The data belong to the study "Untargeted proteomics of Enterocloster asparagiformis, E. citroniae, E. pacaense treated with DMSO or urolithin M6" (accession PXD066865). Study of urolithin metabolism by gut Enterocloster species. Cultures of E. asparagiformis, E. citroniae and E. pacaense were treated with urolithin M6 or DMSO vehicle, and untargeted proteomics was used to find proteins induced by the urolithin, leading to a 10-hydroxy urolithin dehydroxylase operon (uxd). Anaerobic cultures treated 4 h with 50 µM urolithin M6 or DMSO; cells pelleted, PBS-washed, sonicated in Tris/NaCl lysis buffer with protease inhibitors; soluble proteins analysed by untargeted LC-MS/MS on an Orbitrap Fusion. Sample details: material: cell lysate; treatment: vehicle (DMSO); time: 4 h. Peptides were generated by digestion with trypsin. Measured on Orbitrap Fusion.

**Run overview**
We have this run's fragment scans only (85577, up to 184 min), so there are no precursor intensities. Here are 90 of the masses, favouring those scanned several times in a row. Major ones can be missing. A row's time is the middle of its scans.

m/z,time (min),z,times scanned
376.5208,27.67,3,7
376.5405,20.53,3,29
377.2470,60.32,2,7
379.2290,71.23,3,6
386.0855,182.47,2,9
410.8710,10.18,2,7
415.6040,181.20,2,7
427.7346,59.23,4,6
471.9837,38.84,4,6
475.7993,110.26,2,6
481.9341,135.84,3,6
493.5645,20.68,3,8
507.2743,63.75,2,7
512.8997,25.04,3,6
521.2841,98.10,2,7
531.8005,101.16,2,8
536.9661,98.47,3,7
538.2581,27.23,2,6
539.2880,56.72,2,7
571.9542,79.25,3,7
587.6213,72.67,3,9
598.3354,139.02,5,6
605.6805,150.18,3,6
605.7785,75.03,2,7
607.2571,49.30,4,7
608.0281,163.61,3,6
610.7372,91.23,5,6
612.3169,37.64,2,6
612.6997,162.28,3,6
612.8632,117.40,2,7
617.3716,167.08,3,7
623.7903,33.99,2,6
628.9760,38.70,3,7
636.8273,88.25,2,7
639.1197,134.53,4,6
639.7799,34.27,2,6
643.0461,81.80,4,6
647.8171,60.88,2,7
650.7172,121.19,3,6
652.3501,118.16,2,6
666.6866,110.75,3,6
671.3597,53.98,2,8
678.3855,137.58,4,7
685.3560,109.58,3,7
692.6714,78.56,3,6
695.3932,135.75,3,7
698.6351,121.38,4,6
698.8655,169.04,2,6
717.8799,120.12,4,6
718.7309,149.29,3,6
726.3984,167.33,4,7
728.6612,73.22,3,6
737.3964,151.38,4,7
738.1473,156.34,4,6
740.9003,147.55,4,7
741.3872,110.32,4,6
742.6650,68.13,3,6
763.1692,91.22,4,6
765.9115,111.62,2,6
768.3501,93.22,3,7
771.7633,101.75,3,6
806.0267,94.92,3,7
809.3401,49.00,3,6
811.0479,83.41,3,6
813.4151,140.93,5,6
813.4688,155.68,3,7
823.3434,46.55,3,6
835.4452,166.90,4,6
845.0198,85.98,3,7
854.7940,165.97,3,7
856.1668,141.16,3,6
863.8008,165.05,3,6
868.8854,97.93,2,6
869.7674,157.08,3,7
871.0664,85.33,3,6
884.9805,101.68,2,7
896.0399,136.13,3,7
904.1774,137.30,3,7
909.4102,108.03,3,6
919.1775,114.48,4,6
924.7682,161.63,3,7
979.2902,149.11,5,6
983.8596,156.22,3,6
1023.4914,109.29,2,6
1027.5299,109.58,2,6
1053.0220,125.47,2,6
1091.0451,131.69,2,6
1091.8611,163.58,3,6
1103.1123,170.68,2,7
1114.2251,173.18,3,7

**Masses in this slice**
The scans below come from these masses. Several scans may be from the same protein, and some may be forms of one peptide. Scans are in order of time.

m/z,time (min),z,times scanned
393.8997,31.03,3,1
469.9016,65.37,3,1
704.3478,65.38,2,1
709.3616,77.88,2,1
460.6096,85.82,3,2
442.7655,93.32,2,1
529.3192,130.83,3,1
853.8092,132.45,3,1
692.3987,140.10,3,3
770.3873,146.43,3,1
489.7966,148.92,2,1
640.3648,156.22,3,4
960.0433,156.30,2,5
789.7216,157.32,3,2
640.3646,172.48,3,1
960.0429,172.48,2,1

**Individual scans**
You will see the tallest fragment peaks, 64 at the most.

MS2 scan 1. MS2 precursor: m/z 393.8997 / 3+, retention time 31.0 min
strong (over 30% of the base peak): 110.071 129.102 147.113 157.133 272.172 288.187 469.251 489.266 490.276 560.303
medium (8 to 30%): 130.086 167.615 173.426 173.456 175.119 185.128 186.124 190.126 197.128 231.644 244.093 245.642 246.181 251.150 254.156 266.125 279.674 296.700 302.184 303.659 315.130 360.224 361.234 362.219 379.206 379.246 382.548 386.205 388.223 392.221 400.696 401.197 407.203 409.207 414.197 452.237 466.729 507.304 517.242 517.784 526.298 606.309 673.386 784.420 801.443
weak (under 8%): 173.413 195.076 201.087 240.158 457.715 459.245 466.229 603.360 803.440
Peptide candidates:
1. KLHQIAENVK 99%
Protein: Oxidoreductase, aldo/keto reductase family protein (CLOSTASPAR_06263, C0DAG0, [Clostridium] asparagiforme)
Assigned peaks:
* 110.071 = immonium H
* 129.102 = y1-H2O
* 130.086 = y1-NH3
* 147.113 = y1
* 157.133 = int(IA-CO)
* 185.128 = int(IA)
* 190.126 = b3++
* 201.087 = int(AE)
* 244.093 = int(EN)
* 245.642 = b4-NH3++
* 246.181 = y2
* 251.150 = int(LH)
* 254.156 = b4++
* 266.125 = int(HQ)
* 302.184 = b5-NH3++
* 315.130 = int(AEN)
* 360.224 = y3
* 361.234 = b3-H2O
* 362.219 = b3-NH3
* 379.206 = int(LHQ)
* 379.246 = b3
* 388.223 = prec-NH3+++
* 392.221 = y7-H2O++
* 414.197 = int(AENV)
* 459.245 = b8-NH3++
* 489.266 = y4
* 490.276 = b4-NH3
* 507.304 = b4
* 517.784 = y9-NH3++
* 526.298 = y9++
* 560.303 = y5
* 603.360 = b5-NH3
* 673.386 = y6
* 784.420 = y7-NH3
* 801.443 = y7
* 803.440 = b7-NH3

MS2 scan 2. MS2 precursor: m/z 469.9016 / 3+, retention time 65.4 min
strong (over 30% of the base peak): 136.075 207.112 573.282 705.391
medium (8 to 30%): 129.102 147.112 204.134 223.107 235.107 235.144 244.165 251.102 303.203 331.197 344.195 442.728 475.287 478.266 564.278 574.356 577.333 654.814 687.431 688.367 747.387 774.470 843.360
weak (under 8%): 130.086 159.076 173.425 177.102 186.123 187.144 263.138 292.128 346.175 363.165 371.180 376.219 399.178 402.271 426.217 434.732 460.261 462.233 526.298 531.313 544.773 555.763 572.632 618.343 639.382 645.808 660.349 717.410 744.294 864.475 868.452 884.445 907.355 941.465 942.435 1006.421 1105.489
Peptide candidates:
1. VYGFGHSEEVVGK 99%
Protein: Oxidoreductase, aldo/keto reductase family protein (CLOSTASPAR_06263, C0DAG0, [Clostridium] asparagiforme)
Assigned peaks:
* 129.102 = y1-H2O
* 130.086 = y1-NH3
* 136.075 = immonium Y
* 147.112 = y1
* 186.123 = y2-H2O
* 204.134 = y2
* 235.144 = a2
* 263.138 = b2
* 303.203 = y3
* 399.178 = int(GFGH)
* 402.271 = y4
* 442.728 = y8++
* 462.233 = y9-H2O++
* 531.313 = y5
* 544.773 = y10++
* 564.278 = y11-H2O++
* 573.282 = y11++
* 645.808 = y12-H2O++
* 654.814 = y12++
* 660.349 = y6
* 747.387 = y7
* 884.445 = y8
* 941.465 = y9
* 1006.421 = b9
* 1105.489 = b10
Likely also present: AYQVFSPK/2 at m/z 470.25, with b2 235.107, y2 244.165, y3 331.197, b3 363.165, y4 478.266, y5 577.333, y6 705.391, y7 868.452

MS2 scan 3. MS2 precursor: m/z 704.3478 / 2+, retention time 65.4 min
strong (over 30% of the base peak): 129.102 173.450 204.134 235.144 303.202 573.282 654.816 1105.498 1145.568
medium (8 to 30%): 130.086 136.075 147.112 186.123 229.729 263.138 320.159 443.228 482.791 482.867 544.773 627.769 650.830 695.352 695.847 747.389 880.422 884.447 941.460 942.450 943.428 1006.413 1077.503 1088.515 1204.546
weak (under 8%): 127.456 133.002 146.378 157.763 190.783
The same neutral mass as scan 2, in a different charge state and at about the same time. The peaks in common include scan 2's y2, y3, y7, y8, y9, y10++, y11++ and y12++.
Peptide candidates:
1. VYGFGHSEEVVGK 99%
Protein: Oxidoreductase, aldo/keto reductase family protein (CLOSTASPAR_06263, C0DAG0, [Clostridium] asparagiforme)
Assigned peaks:
* 129.102 = y1-H2O
* 130.086 = y1-NH3
* 136.075 = immonium Y
* 147.112 = y1
* 186.123 = y2-H2O
* 204.134 = y2
* 235.144 = a2
* 263.138 = b2
* 303.202 = y3
* 320.159 = b3
* 544.773 = y10++
* 573.282 = y11++
* 654.816 = y12++
* 695.352 = prec-H2O++
* 695.847 = prec-NH3++
* 747.389 = y7
* 884.447 = y8
* 941.460 = y9
* 1006.413 = b9
* 1077.503 = a10
* 1105.498 = b10
* 1145.568 = y11
* 1204.546 = b11

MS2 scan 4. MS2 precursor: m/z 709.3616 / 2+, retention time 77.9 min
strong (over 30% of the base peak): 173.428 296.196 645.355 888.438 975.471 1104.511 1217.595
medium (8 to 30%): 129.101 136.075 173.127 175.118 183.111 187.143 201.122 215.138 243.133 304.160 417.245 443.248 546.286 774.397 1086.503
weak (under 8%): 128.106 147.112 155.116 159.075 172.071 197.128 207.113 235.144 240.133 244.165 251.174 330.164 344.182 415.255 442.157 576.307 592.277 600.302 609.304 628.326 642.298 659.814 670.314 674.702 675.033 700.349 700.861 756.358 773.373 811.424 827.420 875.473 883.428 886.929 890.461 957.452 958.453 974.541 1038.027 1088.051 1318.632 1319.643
Peptide candidates:
1. VTLESNEVELER 99%
Protein: Uncharacterized protein (CLOSTASPAR_06442, C0DAY7, [Clostridium] asparagiforme)
Assigned peaks:
* 173.127 = a2
* 175.118 = y1
* 183.111 = b2-H2O
* 187.143 = int(TL-CO)
* 197.128 = int(TL-H2O)
* 201.122 = b2
* 215.138 = int(TL)
* 243.133 = int(LE)
* 296.196 = b3-H2O
* 304.160 = y2
* 330.164 = int(LES)
* 344.182 = int(TLE)
* 415.255 = a4
* 417.245 = y3
* 443.248 = b4
* 546.286 = y4
* 600.302 = y10-H2O++
* 609.304 = y10++
* 628.326 = y5-NH3
* 645.355 = y5
* 700.349 = prec-H2O++
* 774.397 = y6
* 888.438 = y7
* 957.452 = y8-H2O
* 958.453 = y8-NH3
* 975.471 = y8
* 1086.503 = y9-H2O
* 1104.511 = y9
* 1217.595 = y10
* 1318.632 = y11
* 1319.643 = y11 isotope

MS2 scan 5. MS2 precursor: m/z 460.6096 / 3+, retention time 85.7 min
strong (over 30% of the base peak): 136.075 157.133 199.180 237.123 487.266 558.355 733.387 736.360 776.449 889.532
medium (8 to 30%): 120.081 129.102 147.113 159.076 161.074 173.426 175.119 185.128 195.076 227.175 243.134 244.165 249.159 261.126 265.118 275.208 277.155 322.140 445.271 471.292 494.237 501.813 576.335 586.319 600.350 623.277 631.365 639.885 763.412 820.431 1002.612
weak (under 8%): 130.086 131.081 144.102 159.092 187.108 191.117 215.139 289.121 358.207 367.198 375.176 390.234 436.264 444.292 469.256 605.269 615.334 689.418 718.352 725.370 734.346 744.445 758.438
Peptide candidates:
1. TYLLLSLK(cm)DKK 75%
Protein: Phosphotransferase (ABID13_002155, A0A3E2V3K6, Enterocloster citroniae), if the peptide is right
Assigned peaks:
* 129.102 = y1-H2O
* 130.086 = y1-NH3
* 136.075 = immonium Y
* 147.113 = y1
* 187.108 = y3-NH3++
* 199.180 = int(LL-CO)
* 227.175 = int(LL)
* 237.123 = a2
* 249.159 = int(YL-CO)
* 265.118 = b2
* 275.208 = y2
* 277.155 = int(YL)
* 390.234 = y3
* 436.264 = y7-H2O++
* 445.271 = y7++
* 501.813 = y8++
* 558.355 = y9++
* 576.335 = y4
* 639.885 = y10++
* 689.418 = y5
* 758.438 = y6-H2O
* 776.449 = y6
* 889.532 = y7
* 1002.612 = y8

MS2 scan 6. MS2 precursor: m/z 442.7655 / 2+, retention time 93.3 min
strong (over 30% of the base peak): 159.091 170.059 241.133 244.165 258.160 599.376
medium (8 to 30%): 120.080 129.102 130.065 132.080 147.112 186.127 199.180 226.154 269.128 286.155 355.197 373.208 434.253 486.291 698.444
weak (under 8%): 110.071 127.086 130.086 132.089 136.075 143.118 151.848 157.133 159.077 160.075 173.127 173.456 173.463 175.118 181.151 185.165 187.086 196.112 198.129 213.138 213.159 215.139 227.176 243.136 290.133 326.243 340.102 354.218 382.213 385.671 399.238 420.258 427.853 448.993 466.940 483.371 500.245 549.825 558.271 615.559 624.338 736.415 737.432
Peptide candidates:
1. WVLIEPK 99%
Protein: KAP-like P-loop ATPase (ABID13_004805, A0ABV2G4C9, Enterocloster citroniae)
Assigned peaks:
* 129.102 = y1-H2O
* 130.086 = y1-NH3
* 147.112 = y1
* 159.091 = immonium W
* 185.165 = int(VL-CO)
* 199.180 = int(LI-CO)
* 213.159 = int(VL)
* 215.139 = int(IE-CO)
* 226.154 = y2-H2O
* 227.176 = int(LI)
* 243.136 = int(IE)
* 244.165 = y2
* 258.160 = a2
* 286.155 = b2
* 326.243 = int(VLI)
* 355.197 = y3-H2O
* 373.208 = y3
* 399.238 = b3
* 434.253 = prec-NH3++
* 486.291 = y4
* 599.376 = y5
* 698.444 = y6

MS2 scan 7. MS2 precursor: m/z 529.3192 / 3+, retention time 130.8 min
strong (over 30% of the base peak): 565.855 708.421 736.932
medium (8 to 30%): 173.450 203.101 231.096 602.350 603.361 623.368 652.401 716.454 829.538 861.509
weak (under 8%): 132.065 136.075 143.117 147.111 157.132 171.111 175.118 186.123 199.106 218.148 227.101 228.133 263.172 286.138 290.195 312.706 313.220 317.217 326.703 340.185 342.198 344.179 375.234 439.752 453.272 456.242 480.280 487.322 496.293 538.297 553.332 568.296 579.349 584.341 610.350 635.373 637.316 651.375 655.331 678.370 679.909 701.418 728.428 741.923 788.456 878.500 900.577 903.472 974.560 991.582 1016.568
Peptide candidates:
1. LGGLDLRPLLYLSR 99%
Protein: KAP-like P-loop ATPase (ABID13_004805, A0ABV2G4C9, Enterocloster citroniae)
Assigned peaks:
* 136.075 = immonium Y
* 143.117 = a2
* 171.111 = b2
* 175.118 = y1
* 228.133 = b3
* 286.138 = int(GLD)
* 342.198 = int(LDL)
* 375.234 = y3
* 456.242 = b5
* 538.297 = y4
* 565.855 = y9++
* 623.368 = y10++
* 651.375 = y5
* 679.909 = y11++
* 708.421 = y12++
* 728.428 = y13-NH3++
* 736.932 = y13++
* 861.509 = y7

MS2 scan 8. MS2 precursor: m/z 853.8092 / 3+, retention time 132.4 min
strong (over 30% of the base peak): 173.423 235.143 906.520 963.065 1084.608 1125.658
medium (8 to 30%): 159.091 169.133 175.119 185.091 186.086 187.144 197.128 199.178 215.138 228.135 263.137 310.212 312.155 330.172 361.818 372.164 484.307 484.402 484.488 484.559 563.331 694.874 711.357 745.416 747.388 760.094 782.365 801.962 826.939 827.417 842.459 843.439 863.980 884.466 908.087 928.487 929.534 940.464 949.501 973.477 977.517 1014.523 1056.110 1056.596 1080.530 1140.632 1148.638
Peptide candidates:
1. YVQGWLPIVAAAQLVYKRPEEK as its M+1 isotope 90%
Protein: Phosphotransferase (ABID13_002155, A0A3E2V3K6, Enterocloster citroniae)
Assigned peaks:
* 159.091 = immonium W
* 235.143 = a2
* 263.137 = b2
* 310.212 = int(PIV)
* 372.164 = int(QGW)
* 747.388 = b6
* 827.417 = b7-NH3
* 906.520 = y16++
* 949.501 = y7
* 963.065 = y17++
* 1056.110 = y18++
* 1056.596 = b9
* 1084.608 = y19++
* 1148.638 = y20++

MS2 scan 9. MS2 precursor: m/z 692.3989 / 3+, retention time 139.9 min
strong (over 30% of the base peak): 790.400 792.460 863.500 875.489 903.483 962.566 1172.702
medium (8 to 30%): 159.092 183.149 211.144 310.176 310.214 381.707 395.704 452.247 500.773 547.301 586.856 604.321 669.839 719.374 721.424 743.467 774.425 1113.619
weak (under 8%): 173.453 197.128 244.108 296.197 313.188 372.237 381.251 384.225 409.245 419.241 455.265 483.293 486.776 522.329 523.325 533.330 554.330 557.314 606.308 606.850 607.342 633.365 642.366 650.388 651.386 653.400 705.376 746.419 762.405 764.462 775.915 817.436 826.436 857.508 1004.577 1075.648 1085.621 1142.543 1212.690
Peptide candidates:
1. RYVQGWLPIVAAAQLVYK 99%
Protein: Phosphotransferase (ABID13_002155, A0A3E2V3K6, Enterocloster citroniae)
Assigned peaks:
* 159.092 = immonium W
* 183.149 = int(LP-CO)
* 211.144 = int(LP)
* 244.108 = int(GW)
* 310.176 = y2
* 310.214 = int(PIV)
* 313.188 = int(AQL)
* 381.251 = int(PIVA)
* 384.225 = int(AAQL)
* 395.704 = b6++
* 409.245 = y3
* 419.241 = b3
* 452.247 = b7++
* 500.773 = b8++
* 522.329 = y4
* 523.325 = int(PIVAAA)
* 547.301 = b4
* 557.314 = b9++
* 586.856 = y11++
* 604.321 = b5
* 606.850 = b10++
* 633.365 = y5-NH3
* 642.366 = b11++
* 650.388 = y5
* 721.424 = y6
* 762.405 = a6
* 790.400 = b6
* 792.460 = y7
* 863.500 = y8
* 875.489 = a7
* 903.483 = b7
* 962.566 = y9
* 1075.648 = y10
* 1085.621 = a9
* 1113.619 = b9
* 1172.702 = y11
* 1212.690 = b10

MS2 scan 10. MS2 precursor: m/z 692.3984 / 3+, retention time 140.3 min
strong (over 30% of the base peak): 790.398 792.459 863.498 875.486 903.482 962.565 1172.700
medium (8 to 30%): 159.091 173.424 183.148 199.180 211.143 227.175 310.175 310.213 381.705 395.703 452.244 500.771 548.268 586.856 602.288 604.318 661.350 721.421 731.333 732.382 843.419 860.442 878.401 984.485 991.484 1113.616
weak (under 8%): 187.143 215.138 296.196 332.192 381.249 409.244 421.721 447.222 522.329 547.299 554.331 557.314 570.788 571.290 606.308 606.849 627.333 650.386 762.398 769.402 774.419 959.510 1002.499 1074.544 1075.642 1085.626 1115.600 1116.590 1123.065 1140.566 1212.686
Same precursor as scan 9 and at about the same time. Shared peaks include that scan's y5, y6, y7, y8, y9, y10, y11 and y11++.
Peptide candidates:
1. RYVQGWLPIVAAAQLVYK 99%
Protein: Phosphotransferase (ABID13_002155, A0A3E2V3K6, Enterocloster citroniae)
Assigned peaks:
* 159.091 = immonium W
* 183.148 = int(LP-CO)
* 211.143 = int(LP)
* 310.175 = y2
* 310.213 = int(PIV)
* 381.249 = int(PIVA)
* 395.703 = b6++
* 409.244 = y3
* 452.244 = b7++
* 500.771 = b8++
* 522.329 = y4
* 547.299 = b4
* 557.314 = b9++
* 586.856 = y11++
* 604.318 = b5
* 606.849 = b10++
* 650.386 = y5
* 721.421 = y6
* 762.398 = a6
* 790.398 = b6
* 792.459 = y7
* 863.498 = y8
* 875.486 = a7
* 903.482 = b7
* 962.565 = y9
* 1075.642 = y10
* 1085.626 = a9
* 1113.616 = b9
* 1172.700 = y11
* 1212.686 = b10
Likely also present: ITVLTTEDELVQALTDGQK/3 at m/z 692.04, with b2 215.138, y3 332.192, y4 447.222, y5 548.268, y6 661.350, y7 732.382, y8 860.442, y9 959.510, b9 1002.499

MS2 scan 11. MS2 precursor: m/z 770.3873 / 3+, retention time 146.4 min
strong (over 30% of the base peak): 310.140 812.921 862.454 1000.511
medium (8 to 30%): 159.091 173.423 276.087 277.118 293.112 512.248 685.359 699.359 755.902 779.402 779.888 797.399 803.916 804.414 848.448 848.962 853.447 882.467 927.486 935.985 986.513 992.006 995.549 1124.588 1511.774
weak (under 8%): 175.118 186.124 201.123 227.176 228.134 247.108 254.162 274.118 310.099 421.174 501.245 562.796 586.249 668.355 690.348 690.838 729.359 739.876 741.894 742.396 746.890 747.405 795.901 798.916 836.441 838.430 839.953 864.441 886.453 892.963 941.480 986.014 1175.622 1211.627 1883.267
Peptide candidates:
1. RPEEKELLESWINVFEYQ 99%
Protein: Phosphotransferase (ABID13_002155, A0A3E2V3K6, Enterocloster citroniae)
Assigned peaks:
* 159.091 = immonium W
* 227.176 = int(LL)
* 228.134 = int(IN)
* 254.162 = b2
* 274.118 = int(SW)
* 277.118 = int(FE)
* 293.112 = y2-NH3
* 310.140 = y2
* 421.174 = y3-H2O
* 501.245 = int(SWIN)
* 512.248 = b4
* 562.796 = b9++
* 586.249 = y4
* 690.348 = b11-H2O++
* 690.838 = b11-NH3++
* 699.359 = b11++
* 746.890 = b12-H2O++
* 755.902 = b12++
* 803.916 = b13-H2O++
* 804.414 = b13-NH3++
* 812.921 = b13++
* 853.447 = b14-H2O++
* 862.454 = b14++
* 882.467 = b7
* 927.486 = b15-NH3++
* 935.985 = b15++
* 992.006 = b16-NH3++
* 995.549 = b8
* 1000.511 = b16++
* 1124.588 = b9
* 1211.627 = b10

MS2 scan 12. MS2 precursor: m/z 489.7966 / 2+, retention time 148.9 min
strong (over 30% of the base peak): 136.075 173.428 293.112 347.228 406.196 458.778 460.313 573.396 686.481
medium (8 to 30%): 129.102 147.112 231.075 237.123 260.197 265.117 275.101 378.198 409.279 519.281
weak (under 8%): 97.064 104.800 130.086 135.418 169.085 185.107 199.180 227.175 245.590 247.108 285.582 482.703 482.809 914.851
Peptide candidates:
1. (fo)-TYLLLSLK 85%
2. T(fo)YLLLSLK 5%
Protein: Phosphotransferase (ABID13_002155, A0A3E2V3K6, Enterocloster citroniae)
Assigned peaks, assuming the first:
* 129.102 = y1-H2O
* 130.086 = y1-NH3
* 136.075 = immonium Y
* 147.112 = y1
* 199.180 = int(LL-CO)
* 227.175 = int(LL)
* 260.197 = y2
* 265.117 = a2
* 275.101 = b2-H2O
* 293.112 = b2
* 347.228 = y3
* 378.198 = a3
* 406.196 = b3
* 460.313 = y4
* 519.281 = b4
* 573.396 = y5
* 686.481 = y6

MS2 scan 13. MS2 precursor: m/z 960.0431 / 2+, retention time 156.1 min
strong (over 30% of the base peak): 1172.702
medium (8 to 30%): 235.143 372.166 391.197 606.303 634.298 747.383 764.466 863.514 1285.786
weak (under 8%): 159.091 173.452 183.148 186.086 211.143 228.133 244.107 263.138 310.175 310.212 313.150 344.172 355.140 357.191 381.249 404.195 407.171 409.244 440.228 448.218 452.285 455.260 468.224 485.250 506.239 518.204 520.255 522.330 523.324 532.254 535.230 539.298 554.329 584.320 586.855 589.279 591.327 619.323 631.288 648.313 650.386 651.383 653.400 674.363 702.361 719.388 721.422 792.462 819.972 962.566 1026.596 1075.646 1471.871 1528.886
Relative to scan 10, this peptide measures about 156.10 Da lighter. Shared peaks include scan 10's y4, y5, y6, y7, y9, y10, y11 and y11++. Shifted by that mass: scan 10's b4 to 391.197 (b3 here), b5 to 448.218 (b4 here), b6 to 634.298 (b5 here), b7 to 747.383 (b6 here).
Peptide candidates:
1. YVQGWLPIVAAAQLVYK 99%
Protein: Phosphotransferase (ABID13_002155, A0A3E2V3K6, Enterocloster citroniae)
Assigned peaks:
* 159.091 = immonium W
* 183.148 = int(LP-CO)
* 186.086 = int(QG)
* 211.143 = int(LP)
* 228.133 = int(VQ)
* 235.143 = a2
* 244.107 = int(GW)
* 263.138 = b2
* 310.175 = y2
* 310.212 = int(PIV)
* 357.191 = int(GWL)
* 372.166 = int(QGW)
* 381.249 = int(PIVA)
* 391.197 = b3
* 409.244 = y3
* 448.218 = b4
* 452.285 = int(PIVAA)
* 485.250 = int(QGWL)
* 522.330 = y4
* 523.324 = int(PIVAAA)
* 586.855 = y11++
* 606.303 = a5
* 634.298 = b5
* 650.386 = y5
* 719.388 = a6
* 721.422 = y6
* 747.383 = b6
* 792.462 = y7
* 962.566 = y9
* 1075.646 = y10
* 1172.702 = y11
* 1285.786 = y12
* 1471.871 = y13
* 1528.886 = y14

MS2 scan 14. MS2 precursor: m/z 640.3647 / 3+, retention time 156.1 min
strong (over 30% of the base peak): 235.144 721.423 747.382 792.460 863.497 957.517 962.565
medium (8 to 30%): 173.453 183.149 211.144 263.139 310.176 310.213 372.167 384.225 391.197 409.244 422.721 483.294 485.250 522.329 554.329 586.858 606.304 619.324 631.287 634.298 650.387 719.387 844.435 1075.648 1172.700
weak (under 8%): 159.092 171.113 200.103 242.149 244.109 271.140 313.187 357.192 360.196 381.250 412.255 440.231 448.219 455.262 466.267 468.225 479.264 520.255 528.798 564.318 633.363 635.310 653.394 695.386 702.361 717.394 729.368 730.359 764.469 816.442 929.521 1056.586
The same neutral mass as scan 13, in a different charge state and at about the same time. Recurring here: that scan's y4, y5, y6, y7, y9, y10, y11 and y11++.
Peptide candidates:
1. YVQGWLPIVAAAQLVYK 99%
Protein: Phosphotransferase (ABID13_002155, A0A3E2V3K6, Enterocloster citroniae)
Assigned peaks:
* 159.092 = immonium W
* 171.113 = int(VA)
* 183.149 = int(LP-CO)
* 200.103 = int(AQ)
* 211.144 = int(LP)
* 235.144 = a2
* 242.149 = int(QL)
* 244.109 = int(GW)
* 263.139 = b2
* 271.140 = int(AAQ)
* 310.176 = y2
* 310.213 = int(PIV)
* 313.187 = int(AQL)
* 357.192 = int(GWL)
* 372.167 = int(QGW)
* 381.250 = int(PIVA)
* 384.225 = int(AAQL)
* 391.197 = b3
* 409.244 = y3
* 412.255 = int(AQLV)
* 448.219 = b4
* 485.250 = int(QGWL)
* 522.329 = y4
* 586.858 = y11++
* 606.304 = a5
* 633.363 = y5-NH3
* 634.298 = b5
* 650.387 = y5
* 719.387 = a6
* 721.423 = y6
* 729.368 = b6-H2O
* 730.359 = b6-NH3
* 747.382 = b6
* 792.460 = y7
* 816.442 = a7
* 844.435 = b7
* 863.497 = y8
* 929.521 = a8
* 957.517 = b8
* 962.565 = y9
* 1056.586 = b9
* 1075.648 = y10
* 1172.700 = y11

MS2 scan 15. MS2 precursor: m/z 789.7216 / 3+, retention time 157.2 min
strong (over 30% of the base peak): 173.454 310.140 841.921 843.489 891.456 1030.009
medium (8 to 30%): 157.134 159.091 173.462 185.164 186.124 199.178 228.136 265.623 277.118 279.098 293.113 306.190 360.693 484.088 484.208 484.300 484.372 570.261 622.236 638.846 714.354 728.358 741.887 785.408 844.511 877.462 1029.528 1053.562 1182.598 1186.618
Peptide candidates:
1. RPEEK(cm)ELLESWINVFEYQ 30%
Protein: Phosphotransferase (ABID13_002155, A0A3E2V3K6, Enterocloster citroniae), if the peptide is right
Assigned peaks:
* 159.091 = immonium W
* 293.113 = y2-NH3
* 310.140 = y2
* 728.358 = b11++
* 841.921 = b13++
* 891.456 = b14++
* 1053.562 = b8
* 1182.598 = b9

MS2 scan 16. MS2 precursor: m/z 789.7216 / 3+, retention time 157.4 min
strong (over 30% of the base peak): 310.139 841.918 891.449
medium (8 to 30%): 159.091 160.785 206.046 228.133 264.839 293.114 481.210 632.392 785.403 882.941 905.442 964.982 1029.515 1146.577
Peptide candidates:
1. RPEEK(cm)ELLESWINVFEYQ 30%
Protein: Phosphotransferase (ABID13_002155, A0A3E2V3K6, Enterocloster citroniae), if the peptide is right
Assigned peaks:
* 159.091 = immonium W
* 228.133 = int(IN)
* 293.114 = y2-NH3
* 310.139 = y2
* 841.918 = b13++
* 882.941 = b14-NH3++
* 891.449 = b14++
* 964.982 = b15++
* 1029.515 = b16++

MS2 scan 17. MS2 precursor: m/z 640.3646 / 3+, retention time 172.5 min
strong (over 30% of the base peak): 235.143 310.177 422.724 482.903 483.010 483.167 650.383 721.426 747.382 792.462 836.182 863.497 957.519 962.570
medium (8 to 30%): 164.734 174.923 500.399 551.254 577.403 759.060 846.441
Same precursor as scan 14, but 16 min later. Shared peaks include that scan's b6, b8, y2, y5, y6, y7, y8 and y9.
Peptide candidates:
1. YVQGWLPIVAAAQLVYK 90%
Protein: Phosphotransferase (ABID13_002155, A0A3E2V3K6, Enterocloster citroniae)
Assigned peaks:
* 235.143 = a2
* 310.177 = y2
* 650.383 = y5
* 721.426 = y6
* 747.382 = b6
* 792.462 = y7
* 863.497 = y8
* 957.519 = b8
* 962.570 = y9

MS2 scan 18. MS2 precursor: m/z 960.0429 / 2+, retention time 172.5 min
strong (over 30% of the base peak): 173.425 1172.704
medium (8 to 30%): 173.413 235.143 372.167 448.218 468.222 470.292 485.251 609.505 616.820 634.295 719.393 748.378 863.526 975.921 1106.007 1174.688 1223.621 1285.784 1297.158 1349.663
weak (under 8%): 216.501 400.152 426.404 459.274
Same precursor as scan 13, but 16 min later. Shared peaks include scan 13's b4, b5, y11 and y12.
Peptide candidates:
1. YVQGWLPIVAAAQLVYK 60%
Protein: Phosphotransferase (ABID13_002155, A0A3E2V3K6, Enterocloster citroniae), if the peptide is right
Assigned peaks:
* 235.143 = a2
* 372.167 = int(QGW)
* 448.218 = b4
* 485.251 = int(QGWL)
* 634.295 = b5
* 1172.704 = y11
* 1285.784 = y12

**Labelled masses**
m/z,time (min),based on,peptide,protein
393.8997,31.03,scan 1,KLHQIAENVK,"Oxidoreductase, aldo/keto reductase family protein (C0DAG0)"
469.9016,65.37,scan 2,VYGFGHSEEVVGK,"Oxidoreductase, aldo/keto reductase family protein (C0DAG0)"
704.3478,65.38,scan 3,VYGFGHSEEVVGK,"Oxidoreductase, aldo/keto reductase family protein (C0DAG0)"
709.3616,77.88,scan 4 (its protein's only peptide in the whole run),VTLESNEVELER,Uncharacterized protein (C0DAY7) (rests on one peptide)
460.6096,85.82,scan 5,TYLLLSLK(cm)DKK (uncertain),"Phosphotransferase (A0A3E2V3K6), if the peptide is right"
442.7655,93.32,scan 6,WVLIEPK,KAP-like P-loop ATPase (A0ABV2G4C9)
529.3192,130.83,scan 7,LGGLDLRPLLYLSR,KAP-like P-loop ATPase (A0ABV2G4C9)
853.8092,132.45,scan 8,YVQGWLPIVAAAQLVYKRPEEK as its M+1 isotope,Phosphotransferase (A0A3E2V3K6)
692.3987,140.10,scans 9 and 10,RYVQGWLPIVAAAQLVYK,Phosphotransferase (A0A3E2V3K6)
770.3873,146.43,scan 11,RPEEKELLESWINVFEYQ,Phosphotransferase (A0A3E2V3K6)
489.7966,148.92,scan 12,(fo)-TYLLLSLK (site uncertain),Phosphotransferase (A0A3E2V3K6)
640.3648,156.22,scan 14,YVQGWLPIVAAAQLVYK,Phosphotransferase (A0A3E2V3K6)
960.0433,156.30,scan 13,YVQGWLPIVAAAQLVYK,Phosphotransferase (A0A3E2V3K6)
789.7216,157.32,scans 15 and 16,RPEEK(cm)ELLESWINVFEYQ (only a guess),"Phosphotransferase (A0A3E2V3K6), if the peptide is right"
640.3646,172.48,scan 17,YVQGWLPIVAAAQLVYK,Phosphotransferase (A0A3E2V3K6)
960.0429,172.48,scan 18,YVQGWLPIVAAAQLVYK (uncertain),"Phosphotransferase (A0A3E2V3K6), if the peptide is right"

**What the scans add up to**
- Scans 1, 2 and 3: 2 peptides of Oxidoreductase, aldo/keto reductase family protein (CLOSTASPAR_06263, C0DAG0, [Clostridium] asparagiforme). These scans cover residues 57-69 and 295-304 of its 333 residues.
- Scans 6 and 7: 2 peptides of KAP-like P-loop ATPase (ABID13_004805, A0ABV2G4C9, Enterocloster citroniae). These scans cover residues 512-532 of its 671 residues.
- Scans 8, 9, 10, 11, 12, 13, 14 and 17: 5 peptides of Phosphotransferase (ABID13_002155, A0A3E2V3K6, Enterocloster citroniae). These scans cover residues 186-193 and 214-249 of its 249 residues. Scans 5, 15, 16 and 18 may belong here too.